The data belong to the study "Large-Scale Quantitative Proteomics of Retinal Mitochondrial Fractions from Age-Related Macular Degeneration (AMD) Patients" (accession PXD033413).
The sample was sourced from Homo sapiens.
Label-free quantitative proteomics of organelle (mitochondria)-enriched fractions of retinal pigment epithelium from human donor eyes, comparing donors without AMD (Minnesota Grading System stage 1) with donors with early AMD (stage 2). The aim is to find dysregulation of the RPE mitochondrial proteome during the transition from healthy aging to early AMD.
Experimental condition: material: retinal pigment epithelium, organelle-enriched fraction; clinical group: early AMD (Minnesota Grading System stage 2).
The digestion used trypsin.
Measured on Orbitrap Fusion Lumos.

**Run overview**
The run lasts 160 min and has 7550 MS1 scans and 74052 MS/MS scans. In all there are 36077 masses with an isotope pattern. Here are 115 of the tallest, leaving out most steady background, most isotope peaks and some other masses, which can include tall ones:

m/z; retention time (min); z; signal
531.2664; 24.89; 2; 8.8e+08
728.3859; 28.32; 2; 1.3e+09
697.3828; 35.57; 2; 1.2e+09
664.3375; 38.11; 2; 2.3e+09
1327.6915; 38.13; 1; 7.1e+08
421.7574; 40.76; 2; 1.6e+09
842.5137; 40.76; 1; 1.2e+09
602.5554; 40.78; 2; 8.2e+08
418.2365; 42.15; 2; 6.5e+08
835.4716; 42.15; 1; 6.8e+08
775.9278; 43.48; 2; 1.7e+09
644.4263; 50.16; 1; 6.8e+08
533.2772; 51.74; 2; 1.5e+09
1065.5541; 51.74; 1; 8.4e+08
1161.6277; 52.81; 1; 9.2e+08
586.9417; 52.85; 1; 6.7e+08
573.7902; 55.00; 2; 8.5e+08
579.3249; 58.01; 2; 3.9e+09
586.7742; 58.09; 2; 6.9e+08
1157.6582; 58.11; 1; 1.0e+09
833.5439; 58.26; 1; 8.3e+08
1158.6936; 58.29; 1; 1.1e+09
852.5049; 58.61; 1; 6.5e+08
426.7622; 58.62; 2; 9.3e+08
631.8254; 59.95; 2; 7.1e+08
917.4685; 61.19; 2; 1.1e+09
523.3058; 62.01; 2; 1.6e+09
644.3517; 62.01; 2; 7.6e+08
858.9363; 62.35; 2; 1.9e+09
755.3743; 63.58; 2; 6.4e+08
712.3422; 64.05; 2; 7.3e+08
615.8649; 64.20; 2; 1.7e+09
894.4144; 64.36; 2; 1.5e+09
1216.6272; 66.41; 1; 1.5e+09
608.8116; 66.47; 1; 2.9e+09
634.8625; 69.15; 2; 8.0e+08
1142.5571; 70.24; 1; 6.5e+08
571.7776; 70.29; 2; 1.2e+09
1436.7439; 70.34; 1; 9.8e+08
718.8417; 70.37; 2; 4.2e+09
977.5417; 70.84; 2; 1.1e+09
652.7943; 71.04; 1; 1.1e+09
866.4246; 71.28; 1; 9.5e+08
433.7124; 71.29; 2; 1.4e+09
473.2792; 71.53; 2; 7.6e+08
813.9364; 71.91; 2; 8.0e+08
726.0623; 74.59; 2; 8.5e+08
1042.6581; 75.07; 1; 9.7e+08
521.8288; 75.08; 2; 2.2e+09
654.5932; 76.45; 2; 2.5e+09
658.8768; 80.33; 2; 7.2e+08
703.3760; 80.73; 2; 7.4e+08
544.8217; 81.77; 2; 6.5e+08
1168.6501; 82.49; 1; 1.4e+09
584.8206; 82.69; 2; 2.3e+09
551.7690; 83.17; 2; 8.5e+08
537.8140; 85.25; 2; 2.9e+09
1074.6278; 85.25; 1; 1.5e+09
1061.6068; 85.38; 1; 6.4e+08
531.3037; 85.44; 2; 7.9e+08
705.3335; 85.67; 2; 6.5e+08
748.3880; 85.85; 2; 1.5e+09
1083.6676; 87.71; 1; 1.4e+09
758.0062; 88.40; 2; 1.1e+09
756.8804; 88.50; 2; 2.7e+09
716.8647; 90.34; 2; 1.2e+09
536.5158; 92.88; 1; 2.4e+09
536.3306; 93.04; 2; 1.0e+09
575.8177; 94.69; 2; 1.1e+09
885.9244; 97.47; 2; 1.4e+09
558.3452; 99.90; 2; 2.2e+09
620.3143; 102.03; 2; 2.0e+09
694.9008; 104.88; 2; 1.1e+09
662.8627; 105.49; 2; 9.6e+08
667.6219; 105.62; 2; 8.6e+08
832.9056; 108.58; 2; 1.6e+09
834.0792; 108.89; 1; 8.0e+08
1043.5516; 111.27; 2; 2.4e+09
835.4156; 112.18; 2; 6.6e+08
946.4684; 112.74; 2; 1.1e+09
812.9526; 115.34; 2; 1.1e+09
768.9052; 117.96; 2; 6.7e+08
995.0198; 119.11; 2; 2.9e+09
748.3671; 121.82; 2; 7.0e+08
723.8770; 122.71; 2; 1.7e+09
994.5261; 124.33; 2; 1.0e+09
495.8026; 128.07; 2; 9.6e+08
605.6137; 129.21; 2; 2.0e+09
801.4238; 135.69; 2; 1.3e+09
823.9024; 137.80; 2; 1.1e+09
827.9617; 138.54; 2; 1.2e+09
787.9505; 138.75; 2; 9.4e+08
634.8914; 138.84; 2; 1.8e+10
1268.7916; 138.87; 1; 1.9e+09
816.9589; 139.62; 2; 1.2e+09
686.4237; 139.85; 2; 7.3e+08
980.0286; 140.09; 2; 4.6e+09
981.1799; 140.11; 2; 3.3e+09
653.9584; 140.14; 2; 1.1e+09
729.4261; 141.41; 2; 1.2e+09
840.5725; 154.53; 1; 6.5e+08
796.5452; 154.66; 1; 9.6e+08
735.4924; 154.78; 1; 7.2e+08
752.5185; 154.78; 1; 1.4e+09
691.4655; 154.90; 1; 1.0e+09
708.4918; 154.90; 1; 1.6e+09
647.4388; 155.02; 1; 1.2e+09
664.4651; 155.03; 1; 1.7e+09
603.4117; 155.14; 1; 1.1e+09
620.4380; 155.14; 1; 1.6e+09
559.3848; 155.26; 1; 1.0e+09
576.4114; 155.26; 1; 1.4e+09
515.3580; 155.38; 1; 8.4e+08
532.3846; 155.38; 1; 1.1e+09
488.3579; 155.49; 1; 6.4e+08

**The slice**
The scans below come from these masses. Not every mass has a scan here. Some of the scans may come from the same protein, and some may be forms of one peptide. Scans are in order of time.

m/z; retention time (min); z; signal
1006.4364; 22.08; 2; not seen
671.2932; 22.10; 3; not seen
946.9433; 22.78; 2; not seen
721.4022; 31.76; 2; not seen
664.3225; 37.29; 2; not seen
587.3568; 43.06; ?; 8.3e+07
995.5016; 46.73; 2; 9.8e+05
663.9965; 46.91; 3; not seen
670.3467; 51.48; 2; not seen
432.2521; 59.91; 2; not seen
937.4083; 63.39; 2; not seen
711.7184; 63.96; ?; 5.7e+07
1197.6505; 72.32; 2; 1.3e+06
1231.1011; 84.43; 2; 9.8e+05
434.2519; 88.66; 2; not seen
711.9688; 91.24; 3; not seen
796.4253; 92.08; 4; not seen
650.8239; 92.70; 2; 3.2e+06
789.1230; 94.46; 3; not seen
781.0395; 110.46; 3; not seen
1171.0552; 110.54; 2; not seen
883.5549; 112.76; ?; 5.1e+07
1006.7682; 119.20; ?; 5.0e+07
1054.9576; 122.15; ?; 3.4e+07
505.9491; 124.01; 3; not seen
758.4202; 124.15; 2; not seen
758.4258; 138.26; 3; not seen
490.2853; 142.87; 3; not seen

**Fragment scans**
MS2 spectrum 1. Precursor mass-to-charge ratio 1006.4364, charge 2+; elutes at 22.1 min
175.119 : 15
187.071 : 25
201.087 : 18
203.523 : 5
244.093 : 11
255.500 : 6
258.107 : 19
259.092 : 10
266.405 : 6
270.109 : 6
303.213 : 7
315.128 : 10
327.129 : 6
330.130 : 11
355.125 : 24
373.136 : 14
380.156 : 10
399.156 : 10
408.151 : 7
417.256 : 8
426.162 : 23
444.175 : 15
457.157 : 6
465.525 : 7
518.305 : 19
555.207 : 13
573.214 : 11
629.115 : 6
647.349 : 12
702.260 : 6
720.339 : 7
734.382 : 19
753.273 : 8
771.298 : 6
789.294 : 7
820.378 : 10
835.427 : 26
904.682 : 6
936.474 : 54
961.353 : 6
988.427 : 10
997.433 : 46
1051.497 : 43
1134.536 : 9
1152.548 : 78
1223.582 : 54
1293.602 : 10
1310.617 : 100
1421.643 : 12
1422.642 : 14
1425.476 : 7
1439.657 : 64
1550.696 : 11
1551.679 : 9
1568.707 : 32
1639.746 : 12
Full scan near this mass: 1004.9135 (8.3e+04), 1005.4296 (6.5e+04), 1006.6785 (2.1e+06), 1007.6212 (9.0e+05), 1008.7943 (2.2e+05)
What it could be:
#1 EGGEAEESATDTTSETNKR	confident, 99%
Source protein: Phosphoprotein associated with glycosphingolipid-enriched microdomains 1 (PAG1, Q9NWQ8)
Ions assigned:
y1 175.12
b2 187.07
internal EA 201.09
b3 244.09
internal GEA 258.11
internal EE 259.09
y2 303.21
internal GGEA 315.13
internal EAE 330.13
b4-H2O 355.13
b4 373.14
y3 417.26
b5-H2O 426.16
b5 444.18
y4 518.31
b6-H2O 555.21
b6 573.21
y5 647.35
b7 702.26
y13^2 720.34
y6 734.38
b8 789.29
y15^2 820.38
y7 835.43
y8 936.47
precursor-H2O^2 997.43
y9 1051.50
y10-H2O 1134.54
y10 1152.55
y11 1223.58
y12-NH3 1293.60
y12 1310.62
y13-H2O 1421.64
y13-NH3 1422.64
y13 1439.66
y14-H2O 1550.70
y14-NH3 1551.68
y14 1568.71
y15 1639.75

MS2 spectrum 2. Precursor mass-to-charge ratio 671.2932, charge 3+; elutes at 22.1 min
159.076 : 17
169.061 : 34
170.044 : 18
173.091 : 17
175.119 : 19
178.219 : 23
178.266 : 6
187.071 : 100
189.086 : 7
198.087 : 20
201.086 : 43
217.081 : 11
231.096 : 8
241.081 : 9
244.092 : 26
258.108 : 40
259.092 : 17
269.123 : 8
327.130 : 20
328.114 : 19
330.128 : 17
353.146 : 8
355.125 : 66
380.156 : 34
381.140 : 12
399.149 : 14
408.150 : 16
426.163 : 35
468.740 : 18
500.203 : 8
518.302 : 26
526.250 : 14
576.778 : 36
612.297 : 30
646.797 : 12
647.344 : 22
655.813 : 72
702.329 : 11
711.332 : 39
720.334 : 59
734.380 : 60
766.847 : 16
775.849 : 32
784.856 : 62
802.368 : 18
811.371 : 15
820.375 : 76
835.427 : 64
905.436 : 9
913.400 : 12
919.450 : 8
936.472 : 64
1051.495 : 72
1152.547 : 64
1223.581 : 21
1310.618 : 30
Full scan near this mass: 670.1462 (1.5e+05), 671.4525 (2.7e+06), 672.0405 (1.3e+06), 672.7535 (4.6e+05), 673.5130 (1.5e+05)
Same neutral mass as scan 1, in a different charge state and at about the same time. Shared peaks include scan 1's y7, y8, y9, y10, y11, y12, y13^2 and y15^2.
What it could be:
#1 EGGEAEESATDTTSETNKR	confident, 99%
Source protein: Phosphoprotein associated with glycosphingolipid-enriched microdomains 1 (PAG1, Q9NWQ8)
Ions assigned:
a2 159.08
b2-H2O 169.06
internal AT 173.09
y1 175.12
b2 187.07
internal TS 189.09
internal EA 201.09
internal ES 217.08
internal ET 231.10
internal EE-H2O 241.08
b3 244.09
internal GEA 258.11
internal EE 259.09
internal EAE 330.13
b4-H2O 355.13
b5-H2O 426.16
y8^2 468.74
y4 518.30
y9^2 526.25
y10^2 576.78
y11^2 612.30
y5 647.34
y12^2 655.81
y13-H2O^2 711.33
y13^2 720.33
y6 734.38
y14-H2O^2 775.85
y14^2 784.86
y15-H2O^2 811.37
y15^2 820.38
y7 835.43
y17^2 913.40
y8-NH3 919.45
y8 936.47
y9 1051.50
y10 1152.55
y11 1223.58
y12 1310.62

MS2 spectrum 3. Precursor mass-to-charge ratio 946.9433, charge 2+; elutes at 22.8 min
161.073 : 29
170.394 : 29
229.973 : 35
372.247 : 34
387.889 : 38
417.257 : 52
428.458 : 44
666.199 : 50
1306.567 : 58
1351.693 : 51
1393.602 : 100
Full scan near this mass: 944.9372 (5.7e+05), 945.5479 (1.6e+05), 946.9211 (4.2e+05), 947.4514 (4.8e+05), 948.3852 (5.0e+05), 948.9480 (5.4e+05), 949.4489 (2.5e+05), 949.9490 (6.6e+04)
What it could be:
#1 ALSEVSGEDSEEKDNRK	possible, 60%
Source protein: Volume-regulated anion channel subunit LRRC8C (LRRC8C, Q8TDW0), if the peptide is right
Ions assigned:
y3 417.26
y11 1306.57
y12 1393.60

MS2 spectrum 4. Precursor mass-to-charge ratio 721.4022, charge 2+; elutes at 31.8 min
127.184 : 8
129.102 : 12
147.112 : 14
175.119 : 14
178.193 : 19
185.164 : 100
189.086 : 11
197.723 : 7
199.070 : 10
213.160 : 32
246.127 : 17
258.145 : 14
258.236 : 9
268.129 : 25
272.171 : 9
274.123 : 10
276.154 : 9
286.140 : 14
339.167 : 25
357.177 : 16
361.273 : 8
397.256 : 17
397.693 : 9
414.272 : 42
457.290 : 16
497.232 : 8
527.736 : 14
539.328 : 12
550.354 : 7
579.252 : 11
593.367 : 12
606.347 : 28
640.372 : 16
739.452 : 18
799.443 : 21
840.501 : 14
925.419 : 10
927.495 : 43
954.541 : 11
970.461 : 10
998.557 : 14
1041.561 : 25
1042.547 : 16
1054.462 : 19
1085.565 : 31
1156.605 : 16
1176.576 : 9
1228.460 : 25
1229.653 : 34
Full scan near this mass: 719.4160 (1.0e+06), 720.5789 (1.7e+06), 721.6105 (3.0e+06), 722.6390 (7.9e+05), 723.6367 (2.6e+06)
What it could be:
#1 LVSTSNTVTAAHIK	confident, 99%
Source protein: Mineralization regulator ANKH (ANKH, Q9HCJ1)
Ions assigned:
y1-H2O 129.10
y1 147.11
a2 185.16
b2 213.16
y3 397.26
y5 539.33
y6 640.37
y7 739.45
y8 840.50
y9 954.54
y10 1041.56
y12 1229.65

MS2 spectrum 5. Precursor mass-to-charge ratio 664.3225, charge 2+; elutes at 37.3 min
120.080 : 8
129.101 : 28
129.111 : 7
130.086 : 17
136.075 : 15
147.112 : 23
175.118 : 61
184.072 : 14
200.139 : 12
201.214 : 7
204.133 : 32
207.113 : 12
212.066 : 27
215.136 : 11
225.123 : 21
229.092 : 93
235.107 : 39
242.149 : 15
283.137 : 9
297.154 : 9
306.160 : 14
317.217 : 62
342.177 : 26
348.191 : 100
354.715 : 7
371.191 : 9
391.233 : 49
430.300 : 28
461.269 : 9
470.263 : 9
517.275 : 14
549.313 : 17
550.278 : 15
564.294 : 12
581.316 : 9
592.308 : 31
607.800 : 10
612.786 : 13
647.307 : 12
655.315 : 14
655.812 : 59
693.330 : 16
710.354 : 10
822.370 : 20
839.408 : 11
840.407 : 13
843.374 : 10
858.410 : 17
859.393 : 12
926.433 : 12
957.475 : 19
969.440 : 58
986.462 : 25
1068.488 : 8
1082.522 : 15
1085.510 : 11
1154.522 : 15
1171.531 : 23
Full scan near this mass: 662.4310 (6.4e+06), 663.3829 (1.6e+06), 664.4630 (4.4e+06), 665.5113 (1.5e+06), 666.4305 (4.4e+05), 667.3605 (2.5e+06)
What it could be:
#1 NNIFEESYRR	confident, 99%
Source protein: E3 ubiquitin-protein ligase NEDD4-like (NEDD4L, Q96PU5)
Ions assigned:
imm F 120.08
imm Y 136.08
y1 175.12
b2-NH3 212.07
b2 229.09
b3 342.18
y8^2 550.28
y4-NH3 564.29
y4 581.32
precursor-H2O^2 655.32
precursor-NH3^2 655.81
y5-NH3 693.33
y5 710.35
y6-NH3 822.37
y6 839.41
y7-NH3 969.44
y7 986.46
y8-NH3 1082.52

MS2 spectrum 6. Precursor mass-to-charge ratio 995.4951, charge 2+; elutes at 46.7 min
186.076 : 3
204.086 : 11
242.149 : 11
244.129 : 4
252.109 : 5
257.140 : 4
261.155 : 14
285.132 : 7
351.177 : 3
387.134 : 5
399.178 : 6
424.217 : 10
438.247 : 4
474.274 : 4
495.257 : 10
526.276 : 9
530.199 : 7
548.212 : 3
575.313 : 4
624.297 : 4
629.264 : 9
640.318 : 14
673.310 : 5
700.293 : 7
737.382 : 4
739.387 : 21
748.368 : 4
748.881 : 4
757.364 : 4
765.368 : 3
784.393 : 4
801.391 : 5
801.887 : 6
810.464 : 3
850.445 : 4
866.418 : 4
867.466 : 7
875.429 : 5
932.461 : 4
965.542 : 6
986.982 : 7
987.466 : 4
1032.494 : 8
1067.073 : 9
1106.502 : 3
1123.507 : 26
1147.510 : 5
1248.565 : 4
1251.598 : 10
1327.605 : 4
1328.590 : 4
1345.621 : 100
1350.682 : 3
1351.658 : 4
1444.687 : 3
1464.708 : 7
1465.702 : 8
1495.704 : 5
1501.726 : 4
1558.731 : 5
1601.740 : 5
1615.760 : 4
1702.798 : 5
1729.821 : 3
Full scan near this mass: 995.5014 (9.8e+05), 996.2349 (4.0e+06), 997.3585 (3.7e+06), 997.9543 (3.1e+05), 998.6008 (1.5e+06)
What it could be:
#1 LQFHNVKPEC(+57.02)LEAYNK	confident, 99%
Source protein: Protein NipSnap homolog 2 (NIPSNAP2, O75323)
Ions assigned:
b2 242.15
y2-NH3 244.13
y2 261.16
internal HNV 351.18
internal PEC(+57.02) 387.13
internal FHN 399.18
y3 424.22
y4 495.26
b4 526.28
y5 624.30
b5 640.32
internal PEC(+57.02)LEA 700.29
y6 737.38
b6 739.39
b12^2 748.37
y13^2 801.39
y13^2 iso1 801.89
b7-NH3 850.45
y14-NH3^2 866.42
precursor-NH3^2 986.98
y9 1123.51
y10 1251.60
y11 1350.68
y12 1464.71
y12 iso1 1465.70
b14 1729.82
Likely co-fragmented peptide: SMASGGGVPTDEEQATGLER (2+), giving b7 548.21, y5 575.31, y9 1032.49, y11 1248.57, y12 1345.62, y13 1444.69, y15 1558.73, y16 1615.76

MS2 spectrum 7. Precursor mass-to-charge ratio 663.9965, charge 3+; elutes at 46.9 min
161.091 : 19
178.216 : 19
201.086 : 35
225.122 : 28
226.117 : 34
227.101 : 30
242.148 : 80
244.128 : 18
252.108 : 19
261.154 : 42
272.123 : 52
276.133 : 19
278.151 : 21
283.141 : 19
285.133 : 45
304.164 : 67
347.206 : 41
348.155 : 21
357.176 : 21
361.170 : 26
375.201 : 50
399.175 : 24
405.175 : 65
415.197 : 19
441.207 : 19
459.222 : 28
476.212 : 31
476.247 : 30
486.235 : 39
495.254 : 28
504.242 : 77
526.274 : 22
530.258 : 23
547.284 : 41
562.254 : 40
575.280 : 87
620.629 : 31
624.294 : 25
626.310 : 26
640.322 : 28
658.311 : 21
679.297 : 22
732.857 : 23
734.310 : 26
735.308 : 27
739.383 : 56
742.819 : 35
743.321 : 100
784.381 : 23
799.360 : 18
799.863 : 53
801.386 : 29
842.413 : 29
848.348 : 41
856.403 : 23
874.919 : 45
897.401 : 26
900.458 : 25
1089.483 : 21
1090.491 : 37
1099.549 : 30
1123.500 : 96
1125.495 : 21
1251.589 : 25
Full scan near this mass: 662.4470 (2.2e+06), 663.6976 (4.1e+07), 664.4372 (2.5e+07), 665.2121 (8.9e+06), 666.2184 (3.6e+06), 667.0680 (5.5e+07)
The same neutral mass as scan 6, at another charge and at about the same time. The peaks in common include that scan's b5, b6, y2, y4, y5, y9, y10 and y13^2.
What it could be:
#1 LQFHNVKPEC(+57.02)LEAYNK	confident, 99%
Source protein: Protein NipSnap homolog 2 (NIPSNAP2, O75323)
Ions assigned:
b2-NH3 225.12
b2 242.15
y2-NH3 244.13
y2 261.15
internal FHN 399.18
y4 495.25
b4 526.27
b9^2 547.28
y9^2 562.25
y5 624.29
b5 640.32
y12^2 732.86
b6 739.38
y13^2 801.39
b14-H2O^2 856.40
y14^2 874.92
y7 897.40
y9 1123.50
y10 1251.59

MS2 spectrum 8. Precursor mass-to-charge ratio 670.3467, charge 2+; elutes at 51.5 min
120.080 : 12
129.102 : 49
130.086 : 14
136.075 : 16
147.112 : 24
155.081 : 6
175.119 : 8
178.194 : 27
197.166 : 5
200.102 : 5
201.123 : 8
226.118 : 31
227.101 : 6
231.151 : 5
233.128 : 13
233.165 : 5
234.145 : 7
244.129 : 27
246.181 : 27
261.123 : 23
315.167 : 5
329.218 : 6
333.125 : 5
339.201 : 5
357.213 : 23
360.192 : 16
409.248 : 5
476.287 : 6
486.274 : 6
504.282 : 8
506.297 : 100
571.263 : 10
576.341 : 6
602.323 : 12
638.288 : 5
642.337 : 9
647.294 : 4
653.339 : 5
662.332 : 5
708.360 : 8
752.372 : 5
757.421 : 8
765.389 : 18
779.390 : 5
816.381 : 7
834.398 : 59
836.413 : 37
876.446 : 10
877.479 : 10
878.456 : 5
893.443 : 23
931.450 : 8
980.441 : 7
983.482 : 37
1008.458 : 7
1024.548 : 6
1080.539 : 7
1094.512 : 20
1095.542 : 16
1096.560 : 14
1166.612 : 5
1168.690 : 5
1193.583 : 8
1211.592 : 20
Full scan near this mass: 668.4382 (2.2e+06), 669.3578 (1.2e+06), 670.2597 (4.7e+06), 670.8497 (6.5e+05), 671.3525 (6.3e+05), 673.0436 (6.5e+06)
What it could be:
#1 KDIFGASDPYVK	confident, 99%
Source protein: E3 ubiquitin-protein ligase NEDD4-like (NEDD4L, Q96PU5)
Ions assigned:
imm F 120.08
y1-H2O 129.10
y1-NH3 130.09
imm Y 136.08
y1 147.11
b2-H2O 226.12
b2-NH3 227.10
internal PY-CO 233.13
b2 244.13
y2 246.18
internal PY 261.12
a3 329.22
b3-H2O 339.20
b3 357.21
b7^2 360.19
y3 409.25
a4 476.29
b4-H2O 486.27
b4 504.28
y4 506.30
y6 708.36
y7 779.39
b8-H2O 816.38
b8 834.40
y8 836.41
b9 931.45
y9 983.48
b10 1094.51
y10 1096.56
b11 1193.58
y11 1211.59
Likely co-fragmented peptide: MGSGIQYGDAALR (2+), giving y1 175.12, b4 333.13, y6 602.32, y7 765.39, y8 893.44

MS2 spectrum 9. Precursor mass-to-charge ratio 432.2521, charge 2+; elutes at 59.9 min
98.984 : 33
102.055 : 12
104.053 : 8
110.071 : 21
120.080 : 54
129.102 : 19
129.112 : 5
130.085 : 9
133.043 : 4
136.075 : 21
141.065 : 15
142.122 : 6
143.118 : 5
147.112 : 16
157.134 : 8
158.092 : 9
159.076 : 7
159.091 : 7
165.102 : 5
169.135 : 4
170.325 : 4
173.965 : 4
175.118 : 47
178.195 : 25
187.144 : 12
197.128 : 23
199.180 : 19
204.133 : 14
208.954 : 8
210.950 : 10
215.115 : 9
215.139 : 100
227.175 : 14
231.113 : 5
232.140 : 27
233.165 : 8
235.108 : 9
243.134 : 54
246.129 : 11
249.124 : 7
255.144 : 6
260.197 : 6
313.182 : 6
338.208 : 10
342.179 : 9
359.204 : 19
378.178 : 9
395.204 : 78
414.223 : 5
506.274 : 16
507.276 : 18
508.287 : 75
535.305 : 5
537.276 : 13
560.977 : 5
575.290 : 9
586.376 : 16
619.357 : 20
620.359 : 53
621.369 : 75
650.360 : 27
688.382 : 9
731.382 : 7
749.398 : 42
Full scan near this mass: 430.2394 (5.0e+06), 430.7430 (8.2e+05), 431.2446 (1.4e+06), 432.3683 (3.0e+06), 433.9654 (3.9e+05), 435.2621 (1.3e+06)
What it could be:
#1 ELLLYGR	confident, 99%
Source protein: Protein transport protein Sec16A (SEC16A, O15027)
Ions assigned:
a1 102.06
imm R 129.11
imm Y 136.08
y1-NH3 158.09
y1 175.12
internal LL-CO 199.18
y2-NH3 215.12
a2 215.14
internal LL 227.18
y2 232.14
b2 243.13
b3-H2O 338.21
y3-NH3 378.18
y3 395.20
y4 508.29
y5 621.37

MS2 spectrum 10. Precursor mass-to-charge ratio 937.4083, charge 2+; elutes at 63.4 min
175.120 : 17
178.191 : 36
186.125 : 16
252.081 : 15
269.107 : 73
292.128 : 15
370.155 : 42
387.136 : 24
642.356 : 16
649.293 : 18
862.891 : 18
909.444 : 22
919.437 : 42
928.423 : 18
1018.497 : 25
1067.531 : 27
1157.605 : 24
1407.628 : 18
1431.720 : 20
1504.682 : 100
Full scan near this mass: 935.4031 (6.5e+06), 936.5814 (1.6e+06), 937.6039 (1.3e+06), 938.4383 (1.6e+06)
What it could be:
#1 MHTPQC(+57.02)EDIIQWC(+57.02)R	probable, 90%
Source protein: Anion exchange transporter (SLC26A7, Q8TE54)
Ions assigned:
y1 175.12
b2 269.11
b3 370.16
y4 649.29
y13-H2O^2 862.89
precursor-H2O^2 928.42
y10 1407.63
y11 1504.68

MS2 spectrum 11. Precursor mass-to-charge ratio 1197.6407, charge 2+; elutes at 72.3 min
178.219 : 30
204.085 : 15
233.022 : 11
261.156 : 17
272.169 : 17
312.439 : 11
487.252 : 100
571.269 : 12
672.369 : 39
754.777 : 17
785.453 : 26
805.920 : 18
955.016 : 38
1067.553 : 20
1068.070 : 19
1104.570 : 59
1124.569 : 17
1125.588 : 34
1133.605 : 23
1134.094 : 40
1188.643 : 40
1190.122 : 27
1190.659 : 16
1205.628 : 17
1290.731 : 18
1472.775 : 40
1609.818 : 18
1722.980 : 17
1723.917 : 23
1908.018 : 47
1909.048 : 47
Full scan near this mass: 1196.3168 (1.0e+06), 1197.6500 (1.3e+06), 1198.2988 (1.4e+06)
What it could be:
#1 GITSFLVDRDTPGLHIGKPENK	probable, 90%
Source protein: Short/branched chain specific acyl-CoA dehydrogenase, mitochondrial (ACADSB, P45954)
Ions assigned:
y2 261.16
y4 487.25
y6 672.37
y7 785.45
b20^2 1067.55
b10 1104.57
b21^2 1124.57
precursor-H2O^2 1188.64
b11 1205.63
y12 1290.73
b14 1472.78
b15 1609.82
b18 1908.02

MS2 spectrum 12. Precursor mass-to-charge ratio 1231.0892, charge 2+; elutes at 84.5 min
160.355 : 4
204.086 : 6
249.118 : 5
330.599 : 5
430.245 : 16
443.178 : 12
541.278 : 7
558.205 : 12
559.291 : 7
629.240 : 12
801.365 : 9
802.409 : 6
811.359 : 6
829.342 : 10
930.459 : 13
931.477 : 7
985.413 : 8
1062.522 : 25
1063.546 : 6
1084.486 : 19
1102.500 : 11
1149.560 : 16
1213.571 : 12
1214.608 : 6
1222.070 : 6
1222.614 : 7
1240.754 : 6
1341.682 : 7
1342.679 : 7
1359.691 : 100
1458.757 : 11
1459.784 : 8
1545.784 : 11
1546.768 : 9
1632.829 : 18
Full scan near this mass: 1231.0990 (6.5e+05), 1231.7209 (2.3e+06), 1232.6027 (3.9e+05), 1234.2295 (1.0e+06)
What it could be:
#1 APSEEDSLSSVPISPYKDEPWK	probable, 90%
Source protein: Small ribosomal subunit protein mS40 (MRPS18B, Q9Y676)
Ions assigned:
y3 430.25
internal PSEE 443.18
y4-H2O 541.28
internal PSEED 558.21
y4 559.29
b6 629.24
y6 802.41
b8-H2O 811.36
b10-H2O 985.41
y8 1062.52
b11-H2O 1084.49
b11 1102.50
y9 1149.56
precursor-H2O^2 1222.07
y11-H2O 1341.68
y11-NH3 1342.68
y11 1359.69
y12 1458.76
y13 1545.78
y14 1632.83

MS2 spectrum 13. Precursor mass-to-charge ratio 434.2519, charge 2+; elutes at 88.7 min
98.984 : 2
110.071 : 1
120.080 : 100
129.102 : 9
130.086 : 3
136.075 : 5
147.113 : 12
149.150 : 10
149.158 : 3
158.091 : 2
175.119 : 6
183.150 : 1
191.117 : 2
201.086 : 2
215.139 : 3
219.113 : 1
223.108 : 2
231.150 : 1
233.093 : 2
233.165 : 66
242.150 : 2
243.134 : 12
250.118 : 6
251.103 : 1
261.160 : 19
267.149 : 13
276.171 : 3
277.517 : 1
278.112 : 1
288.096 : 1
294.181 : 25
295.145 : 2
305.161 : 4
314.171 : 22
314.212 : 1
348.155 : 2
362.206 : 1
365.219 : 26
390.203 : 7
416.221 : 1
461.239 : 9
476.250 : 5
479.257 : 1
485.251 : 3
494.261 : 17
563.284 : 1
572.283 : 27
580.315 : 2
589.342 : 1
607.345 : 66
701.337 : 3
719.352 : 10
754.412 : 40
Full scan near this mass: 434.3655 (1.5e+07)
What it could be:
#1 LFLEAFK	confident, 99%
Source protein: IgG receptor FcRn large subunit p51 (FCGRT, P55899)
Ions assigned:
imm F 120.08
y1-H2O 129.10
y1-NH3 130.09
y1 147.11
internal AF-CO 191.12
internal EA 201.09
internal LE-CO 215.14
internal AF 219.11
a2 233.17
internal LE 243.13
b2 261.16
y2-H2O 276.17
y2 294.18
internal LEA 314.17
internal EAF 348.16
y3 365.22
internal FLE 390.20
internal FLEA 461.24
y4-H2O 476.25
y4 494.26
y5 607.35
y6 754.41

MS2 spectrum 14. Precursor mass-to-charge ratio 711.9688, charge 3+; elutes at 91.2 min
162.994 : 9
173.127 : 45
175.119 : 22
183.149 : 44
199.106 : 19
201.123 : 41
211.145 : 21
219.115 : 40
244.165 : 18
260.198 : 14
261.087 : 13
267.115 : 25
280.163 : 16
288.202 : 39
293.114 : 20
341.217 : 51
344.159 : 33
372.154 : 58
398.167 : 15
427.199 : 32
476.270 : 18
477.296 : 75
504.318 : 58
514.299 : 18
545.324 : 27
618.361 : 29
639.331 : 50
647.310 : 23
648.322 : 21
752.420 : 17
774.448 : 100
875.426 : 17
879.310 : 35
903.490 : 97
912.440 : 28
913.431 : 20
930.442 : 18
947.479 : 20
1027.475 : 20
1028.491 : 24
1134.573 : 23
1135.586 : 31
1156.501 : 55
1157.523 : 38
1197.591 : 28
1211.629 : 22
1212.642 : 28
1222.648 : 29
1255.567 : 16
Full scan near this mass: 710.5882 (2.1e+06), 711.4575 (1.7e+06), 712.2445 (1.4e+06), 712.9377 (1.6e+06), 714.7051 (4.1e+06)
What it could be:
#1 DSSSQENMVEDC(+57.02)LYETVK	probable, 90%
Source protein: Phosphoprotein associated with glycosphingolipid-enriched microdomains 1 (PAG1, Q9NWQ8)
Ions assigned:
y4 476.27
y5 639.33
y6 752.42
b8 879.31
y7 912.44
y8 1027.48
y9 1156.50
y10 1255.57

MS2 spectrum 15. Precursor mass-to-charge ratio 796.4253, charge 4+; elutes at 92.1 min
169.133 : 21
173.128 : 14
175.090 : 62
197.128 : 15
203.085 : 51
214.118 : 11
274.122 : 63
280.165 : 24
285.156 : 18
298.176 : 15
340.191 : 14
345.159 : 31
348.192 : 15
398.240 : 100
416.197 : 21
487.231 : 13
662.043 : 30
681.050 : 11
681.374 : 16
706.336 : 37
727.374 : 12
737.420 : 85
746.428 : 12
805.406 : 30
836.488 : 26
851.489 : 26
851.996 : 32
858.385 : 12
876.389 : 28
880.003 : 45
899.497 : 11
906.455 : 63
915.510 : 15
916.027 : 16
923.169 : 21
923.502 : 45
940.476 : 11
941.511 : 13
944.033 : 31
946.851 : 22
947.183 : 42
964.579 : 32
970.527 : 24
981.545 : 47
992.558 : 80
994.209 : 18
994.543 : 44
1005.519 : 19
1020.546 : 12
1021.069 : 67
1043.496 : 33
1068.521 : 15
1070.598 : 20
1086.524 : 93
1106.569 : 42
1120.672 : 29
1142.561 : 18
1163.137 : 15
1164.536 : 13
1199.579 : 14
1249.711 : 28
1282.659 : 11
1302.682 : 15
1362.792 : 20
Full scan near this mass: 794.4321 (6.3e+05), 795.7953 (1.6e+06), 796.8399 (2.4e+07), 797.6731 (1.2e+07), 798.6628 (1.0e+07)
What it could be:
#1 AMAAAAQDKGQVGPGAGPLELEGVKVPLEPGPK	confident, 99%
Source protein: Vasorin (VASN, Q6EMK4)
Ions assigned:
internal VP-CO 169.13
a2 175.09
internal VP 197.13
b2 203.09
internal AAA 214.12
b3 274.12
internal GQV 285.16
b4 345.16
y4 398.24
b5 416.20
b6 487.23
y20^3 662.04
y21^3 681.05
y7 737.42
y14^2 746.43
y8 836.49
y16^2 851.49
y16^2 iso1 852.00
y17^2 880.00
y27^3 899.50
y18^2 915.51
y28^3 923.17
y28^3 iso1 923.50
y19^2 944.03
y29^3 946.85
y29^3 iso1 947.18
y9 964.58
y30^3 970.53
y20^2 992.56
y31^3 994.21
y31^3 iso1 994.54
y21^2 1021.07
b11 1043.50
y22^2 1070.60
y11 1120.67
b12 1142.56
y24^2 1163.14
b13 1199.58
y12 1249.71
y13 1362.79
Likely co-fragmented peptide: EIYFHGEPIPVTVTVTNNTEK (3+), giving y6 706.34, y7 805.41, b7 876.39, y8 906.46, y9 1005.52, b9 1086.52, y10 1106.57, y12 1302.68

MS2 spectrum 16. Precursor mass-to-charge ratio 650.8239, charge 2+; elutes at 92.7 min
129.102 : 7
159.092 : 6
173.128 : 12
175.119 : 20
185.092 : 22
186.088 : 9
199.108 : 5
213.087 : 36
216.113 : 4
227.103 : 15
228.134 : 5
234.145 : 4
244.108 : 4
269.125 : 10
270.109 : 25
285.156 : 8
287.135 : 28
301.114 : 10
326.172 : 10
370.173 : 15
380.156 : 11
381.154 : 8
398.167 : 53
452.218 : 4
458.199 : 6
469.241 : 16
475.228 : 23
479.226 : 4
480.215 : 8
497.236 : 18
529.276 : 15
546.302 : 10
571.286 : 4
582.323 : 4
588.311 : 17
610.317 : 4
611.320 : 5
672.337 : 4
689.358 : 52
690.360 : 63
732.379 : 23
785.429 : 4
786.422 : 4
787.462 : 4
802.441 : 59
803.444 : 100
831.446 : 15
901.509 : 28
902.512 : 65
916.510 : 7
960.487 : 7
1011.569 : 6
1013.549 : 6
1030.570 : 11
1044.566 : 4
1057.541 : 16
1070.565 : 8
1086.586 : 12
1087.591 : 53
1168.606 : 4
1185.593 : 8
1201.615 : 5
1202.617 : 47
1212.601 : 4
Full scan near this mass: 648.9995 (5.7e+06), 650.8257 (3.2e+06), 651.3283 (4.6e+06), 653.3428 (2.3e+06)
What it could be:
#1 GWPEVWAGSVGR	probable, 90%
Source protein: Transport and Golgi organization protein 1 homolog (MIA3, Q5JRA6)
Ions assigned:
imm W 159.09
y1 175.12
a2 216.11
b2 244.11
y10^2 529.28
y6 546.30
y7 732.38
y8 831.45
y9 960.49
y10 1057.54

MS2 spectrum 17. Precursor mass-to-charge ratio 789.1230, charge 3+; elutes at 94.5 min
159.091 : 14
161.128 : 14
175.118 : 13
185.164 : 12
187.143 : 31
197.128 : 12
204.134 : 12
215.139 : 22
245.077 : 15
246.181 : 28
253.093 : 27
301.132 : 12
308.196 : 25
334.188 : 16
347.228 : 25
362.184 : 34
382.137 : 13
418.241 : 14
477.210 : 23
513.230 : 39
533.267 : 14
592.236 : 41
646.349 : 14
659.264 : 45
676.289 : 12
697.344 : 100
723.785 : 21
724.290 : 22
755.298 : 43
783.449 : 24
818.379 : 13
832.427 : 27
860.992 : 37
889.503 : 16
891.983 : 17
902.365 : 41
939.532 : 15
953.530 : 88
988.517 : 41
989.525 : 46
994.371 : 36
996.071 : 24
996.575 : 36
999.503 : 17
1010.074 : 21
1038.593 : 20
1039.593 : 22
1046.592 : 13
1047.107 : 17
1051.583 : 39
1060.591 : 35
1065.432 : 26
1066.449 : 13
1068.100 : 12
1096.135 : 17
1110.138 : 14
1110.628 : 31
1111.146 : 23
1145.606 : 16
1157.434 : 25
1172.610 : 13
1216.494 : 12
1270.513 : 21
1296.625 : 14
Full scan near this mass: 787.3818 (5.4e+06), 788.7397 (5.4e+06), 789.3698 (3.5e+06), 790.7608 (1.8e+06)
What it could be:
#1 TIVIRPPFLRPEVSDGQITVK	probable, 90%
Source protein: Palmitoyltransferase ZDHHC5 (ZDHHC5, Q9C0B5)
Ions assigned:
a2 187.14
b2-H2O 197.13
b2 215.14
y2 246.18
y3 347.23
precursor-NH3^3 783.45
b15^2 860.99
b16^2 889.50
y16^2 891.98
b17^2 953.53
b18^2 1010.07
b19-H2O^2 1051.58
b19^2 1060.59
b20^2 1110.14
y11 1172.61

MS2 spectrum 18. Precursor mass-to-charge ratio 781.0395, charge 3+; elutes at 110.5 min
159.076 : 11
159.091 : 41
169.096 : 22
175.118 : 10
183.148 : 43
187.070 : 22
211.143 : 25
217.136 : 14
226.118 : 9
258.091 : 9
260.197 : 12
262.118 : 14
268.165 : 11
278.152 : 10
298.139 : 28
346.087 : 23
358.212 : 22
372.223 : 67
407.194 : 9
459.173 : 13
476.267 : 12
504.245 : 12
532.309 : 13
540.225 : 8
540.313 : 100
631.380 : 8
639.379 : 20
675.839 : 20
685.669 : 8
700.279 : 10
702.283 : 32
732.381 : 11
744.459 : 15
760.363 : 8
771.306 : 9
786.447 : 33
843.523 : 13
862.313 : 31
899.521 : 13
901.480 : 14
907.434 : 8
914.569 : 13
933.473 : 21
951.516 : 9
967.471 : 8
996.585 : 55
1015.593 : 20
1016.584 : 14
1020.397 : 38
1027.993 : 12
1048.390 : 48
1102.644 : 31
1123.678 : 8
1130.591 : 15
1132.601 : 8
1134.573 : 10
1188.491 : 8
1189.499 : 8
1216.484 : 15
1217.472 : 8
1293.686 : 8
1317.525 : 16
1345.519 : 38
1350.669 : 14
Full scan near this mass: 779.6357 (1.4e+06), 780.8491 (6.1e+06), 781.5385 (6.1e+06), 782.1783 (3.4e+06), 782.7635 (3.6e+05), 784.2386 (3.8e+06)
What it could be:
#1 WREDDC(+57.02)WPAEPLFVPAPGAK	confident, 99%
Source protein: Beta,beta-carotene 15,15'-dioxygenase (BCO1, Q9HAY6)
Ions assigned:
imm W 159.09
internal APG 226.12
internal VPA 268.17
internal PAE 298.14
internal PLF 358.21
y4 372.22
y6 540.31
y7 639.38
b5 702.28
y8 786.45
b6 862.31
y10 996.59
a7 1020.40
b7 1048.39
a9 1188.49
a9 iso1 1189.50
b9 1216.48
a10 1317.53
b10 1345.52

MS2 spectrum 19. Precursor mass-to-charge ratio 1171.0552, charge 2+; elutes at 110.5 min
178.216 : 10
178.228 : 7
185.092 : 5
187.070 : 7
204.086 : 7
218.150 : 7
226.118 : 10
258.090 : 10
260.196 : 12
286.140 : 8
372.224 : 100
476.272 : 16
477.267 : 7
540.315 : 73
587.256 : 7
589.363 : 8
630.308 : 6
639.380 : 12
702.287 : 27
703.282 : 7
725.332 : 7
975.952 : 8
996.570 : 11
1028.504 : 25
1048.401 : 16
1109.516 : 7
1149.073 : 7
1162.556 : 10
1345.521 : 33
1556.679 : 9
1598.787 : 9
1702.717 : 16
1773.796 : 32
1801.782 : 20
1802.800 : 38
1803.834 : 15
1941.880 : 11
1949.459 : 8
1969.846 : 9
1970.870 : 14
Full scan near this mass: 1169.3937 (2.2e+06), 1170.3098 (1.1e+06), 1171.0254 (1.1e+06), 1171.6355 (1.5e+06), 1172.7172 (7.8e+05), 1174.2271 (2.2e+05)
Same neutral mass as scan 18, in a different charge state and at about the same time. Recurring here: that scan's b5, b7, b10, y4, y6, y7 and y10.
What it could be:
#1 WREDDC(+57.02)WPAEPLFVPAPGAK	probable, 90%
Source protein: Beta,beta-carotene 15,15'-dioxygenase (BCO1, Q9HAY6)
Ions assigned:
y2 218.15
internal APG 226.12
y4 372.22
y6 540.32
b4 587.26
y7 639.38
b5 702.29
y10 996.57
b7 1048.40
precursor-NH3^2 1162.56
b10 1345.52
b13 1702.72
a14 1773.80
b14 1801.78
b14 iso1 1802.80

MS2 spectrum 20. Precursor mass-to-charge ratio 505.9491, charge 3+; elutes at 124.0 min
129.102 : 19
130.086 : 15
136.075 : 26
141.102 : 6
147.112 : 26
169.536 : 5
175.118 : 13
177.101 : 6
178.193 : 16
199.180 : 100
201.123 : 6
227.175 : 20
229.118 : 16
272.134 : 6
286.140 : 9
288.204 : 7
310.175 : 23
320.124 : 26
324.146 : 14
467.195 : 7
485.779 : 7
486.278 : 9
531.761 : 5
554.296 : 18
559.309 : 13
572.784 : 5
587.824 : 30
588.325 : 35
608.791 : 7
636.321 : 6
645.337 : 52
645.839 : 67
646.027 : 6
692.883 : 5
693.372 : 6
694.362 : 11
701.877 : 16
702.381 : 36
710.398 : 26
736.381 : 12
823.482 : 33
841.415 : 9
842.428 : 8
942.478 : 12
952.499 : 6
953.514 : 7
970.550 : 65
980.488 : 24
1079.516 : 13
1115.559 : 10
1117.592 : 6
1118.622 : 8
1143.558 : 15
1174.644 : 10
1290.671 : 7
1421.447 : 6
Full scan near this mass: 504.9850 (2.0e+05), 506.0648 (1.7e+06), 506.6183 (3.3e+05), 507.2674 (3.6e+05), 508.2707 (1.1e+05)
What it could be:
#1 LLDGFFIRPFYK	confident, 99%
Source protein: E3 ubiquitin-protein ligase NEDD4-like (NEDD4L, Q96PU5) (or a close relative)
Ions assigned:
y1-H2O 129.10
y1-NH3 130.09
imm Y 136.08
y1 147.11
a2 199.18
internal LD-CO 201.12
b2 227.18
internal LD 229.12
internal LDG 286.14
y2 310.18
internal DGF 320.12
internal DGFF 467.20
y7^2 485.78
y4 554.30
y8^2 559.31
y9^2 587.82
y9^2 iso1 588.33
y10^2 645.34
y10^2 iso1 645.84
y11^2 701.88
y5 710.40
y6 823.48
y7 970.55
y9 1174.64

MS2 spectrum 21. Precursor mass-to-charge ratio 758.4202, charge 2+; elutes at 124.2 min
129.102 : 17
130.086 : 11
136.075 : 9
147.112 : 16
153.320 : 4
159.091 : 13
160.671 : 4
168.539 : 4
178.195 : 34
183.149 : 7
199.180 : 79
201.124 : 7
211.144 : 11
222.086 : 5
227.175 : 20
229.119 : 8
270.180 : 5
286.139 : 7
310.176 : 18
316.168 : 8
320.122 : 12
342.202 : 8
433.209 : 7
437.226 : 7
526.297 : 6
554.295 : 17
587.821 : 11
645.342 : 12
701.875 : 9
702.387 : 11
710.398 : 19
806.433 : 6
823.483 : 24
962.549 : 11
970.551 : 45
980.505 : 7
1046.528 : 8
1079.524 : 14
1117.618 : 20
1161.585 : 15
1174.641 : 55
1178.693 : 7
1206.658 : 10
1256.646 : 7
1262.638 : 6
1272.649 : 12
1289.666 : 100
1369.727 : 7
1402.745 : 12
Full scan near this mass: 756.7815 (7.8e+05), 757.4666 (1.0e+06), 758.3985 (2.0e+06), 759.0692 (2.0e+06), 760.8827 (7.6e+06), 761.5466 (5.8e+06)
The same neutral mass as scan 20, at another charge and at about the same time. The peaks in common include that scan's y4, y5, y6, y7, y9, y9^2, y10^2 and y11^2.
What it could be:
#1 LLDGFFIRPFYK	confident, 99%
Source protein: E3 ubiquitin-protein ligase NEDD4-like (NEDD4L, Q96PU5) (or a close relative)
Ions assigned:
y1-H2O 129.10
y1-NH3 130.09
imm Y 136.08
y1 147.11
a2 199.18
internal LD-CO 201.12
b2 227.18
internal LD 229.12
internal LDG 286.14
y2 310.18
internal DGF 320.12
b3 342.20
internal LDGF 433.21
y4 554.30
y9^2 587.82
y10^2 645.34
y11^2 701.88
y5 710.40
y6 823.48
b8 962.55
y7 970.55
y8 1117.62
y9 1174.64
b10 1206.66
y10-NH3 1272.65
y10 1289.67
b11 1369.73
y11 1402.75

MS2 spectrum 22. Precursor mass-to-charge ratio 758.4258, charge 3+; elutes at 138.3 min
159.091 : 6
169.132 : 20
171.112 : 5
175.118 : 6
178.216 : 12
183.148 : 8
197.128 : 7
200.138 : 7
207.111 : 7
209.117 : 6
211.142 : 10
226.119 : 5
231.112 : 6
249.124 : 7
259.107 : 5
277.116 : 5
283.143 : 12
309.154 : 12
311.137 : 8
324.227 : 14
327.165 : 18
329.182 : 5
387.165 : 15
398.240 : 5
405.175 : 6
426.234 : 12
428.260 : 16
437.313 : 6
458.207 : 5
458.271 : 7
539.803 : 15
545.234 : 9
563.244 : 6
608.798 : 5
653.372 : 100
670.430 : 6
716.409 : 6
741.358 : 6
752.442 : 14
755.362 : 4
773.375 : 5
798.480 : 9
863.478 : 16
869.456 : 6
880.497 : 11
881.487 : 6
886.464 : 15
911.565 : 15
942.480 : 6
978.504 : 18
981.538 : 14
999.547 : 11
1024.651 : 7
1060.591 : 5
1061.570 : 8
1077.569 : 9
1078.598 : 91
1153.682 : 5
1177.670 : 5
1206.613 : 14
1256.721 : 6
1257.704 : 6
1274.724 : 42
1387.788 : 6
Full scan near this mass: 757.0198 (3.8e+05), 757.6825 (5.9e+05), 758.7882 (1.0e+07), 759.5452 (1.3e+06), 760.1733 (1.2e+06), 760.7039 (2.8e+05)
What it could be:
#1 EFQASPLLLPVPTQVPQPVGR	confident, 99%
Source protein: Coiled-coil domain-containing protein 22 (CCDC22, O60826)
Ions assigned:
internal PV-CO 169.13
y1 175.12
internal PL-CO 183.15
internal PV 197.13
internal PL 211.14
internal PQ 226.12
a2 249.12
b2-H2O 259.11
b2 277.12
internal PTQ-H2O 309.15
internal PLL 324.23
internal PTQ 327.17
internal TQV 329.18
b3-H2O 387.17
b3 405.18
internal VPTQ 426.23
y4 428.26
internal PLLL 437.31
b4-H2O 458.21
y10^2 539.80
b5-H2O 545.23
b5 563.24
y6 653.37
y7 752.44
b7-H2O 755.36
b7 773.38
y15-H2O^2 798.48
y8-NH3 863.48
y8 880.50
b8 886.46
y9 981.54
b9 999.55
y10-H2O 1060.59
y10-NH3 1061.57
y10 1078.60
y11 1177.67
y12-H2O 1256.72
y12-NH3 1257.70
y12 1274.72
y13 1387.79

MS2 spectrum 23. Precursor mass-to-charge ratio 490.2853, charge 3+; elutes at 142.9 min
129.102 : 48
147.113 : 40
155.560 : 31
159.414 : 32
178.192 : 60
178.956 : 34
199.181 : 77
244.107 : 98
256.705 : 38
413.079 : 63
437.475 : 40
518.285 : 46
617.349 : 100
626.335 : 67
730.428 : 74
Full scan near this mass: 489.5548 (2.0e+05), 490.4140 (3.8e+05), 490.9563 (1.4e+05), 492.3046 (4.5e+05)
What it could be:
#1 IINPMGLLVEELK	probable, 90%
Source protein: Large ribosomal subunit protein mL44 (MRPL44, Q9H9J2)
Ions assigned:
y1-H2O 129.10
y1 147.11
a2 199.18
y4 518.29
y5 617.35
b6 626.34
y6 730.43

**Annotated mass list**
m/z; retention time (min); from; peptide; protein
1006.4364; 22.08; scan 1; EGGEAEESATDTTSETNKR; PAG1
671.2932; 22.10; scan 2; EGGEAEESATDTTSETNKR; PAG1
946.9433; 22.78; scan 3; ALSEVSGEDSEEKDNRK (uncertain); LRRC8C, if the peptide is right
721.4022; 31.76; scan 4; LVSTSNTVTAAHIK; ANKH
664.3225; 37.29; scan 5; NNIFEESYRR; NEDD4L
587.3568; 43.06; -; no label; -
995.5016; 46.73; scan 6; LQFHNVKPEC(+57.02)LEAYNK; NIPSNAP2
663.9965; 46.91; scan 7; LQFHNVKPEC(+57.02)LEAYNK; NIPSNAP2
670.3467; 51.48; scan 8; KDIFGASDPYVK; NEDD4L
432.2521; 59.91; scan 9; ELLLYGR; SEC16A
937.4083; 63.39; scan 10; MHTPQC(+57.02)EDIIQWC(+57.02)R; SLC26A7
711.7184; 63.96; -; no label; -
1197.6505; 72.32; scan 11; GITSFLVDRDTPGLHIGKPENK; ACADSB
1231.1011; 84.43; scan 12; APSEEDSLSSVPISPYKDEPWK; MRPS18B
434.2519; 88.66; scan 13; LFLEAFK; FCGRT
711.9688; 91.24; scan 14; DSSSQENMVEDC(+57.02)LYETVK; PAG1
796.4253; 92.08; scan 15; AMAAAAQDKGQVGPGAGPLELEGVKVPLEPGPK; VASN
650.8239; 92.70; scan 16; GWPEVWAGSVGR; MIA3
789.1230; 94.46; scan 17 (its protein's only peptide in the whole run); TIVIRPPFLRPEVSDGQITVK; ZDHHC5 (rests on one peptide)
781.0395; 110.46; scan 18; WREDDC(+57.02)WPAEPLFVPAPGAK; BCO1
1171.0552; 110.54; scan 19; WREDDC(+57.02)WPAEPLFVPAPGAK; BCO1
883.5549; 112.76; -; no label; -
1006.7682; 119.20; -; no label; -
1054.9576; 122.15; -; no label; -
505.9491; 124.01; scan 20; LLDGFFIRPFYK; NEDD4L (or a close relative)
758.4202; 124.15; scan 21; LLDGFFIRPFYK; NEDD4L (or a close relative)
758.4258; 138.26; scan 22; EFQASPLLLPVPTQVPQPVGR; CCDC22
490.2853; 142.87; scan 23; IINPMGLLVEELK; MRPL44

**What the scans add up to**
- Scans 1, 2 and 14: 2 peptides of Phosphoprotein associated with glycosphingolipid-enriched microdomains 1 (PAG1, Q9NWQ8). These scans cover residues 168-185 and 275-293 of its 432 residues.
- Scans 5, 8, 20 and 21: 3 peptides of E3 ubiquitin-protein ligase NEDD4-like (NEDD4L, Q96PU5). These scans cover residues 35-46, 625-634 and 726-737 of its 975 residues. 1 of the peptides could also come from a close relative.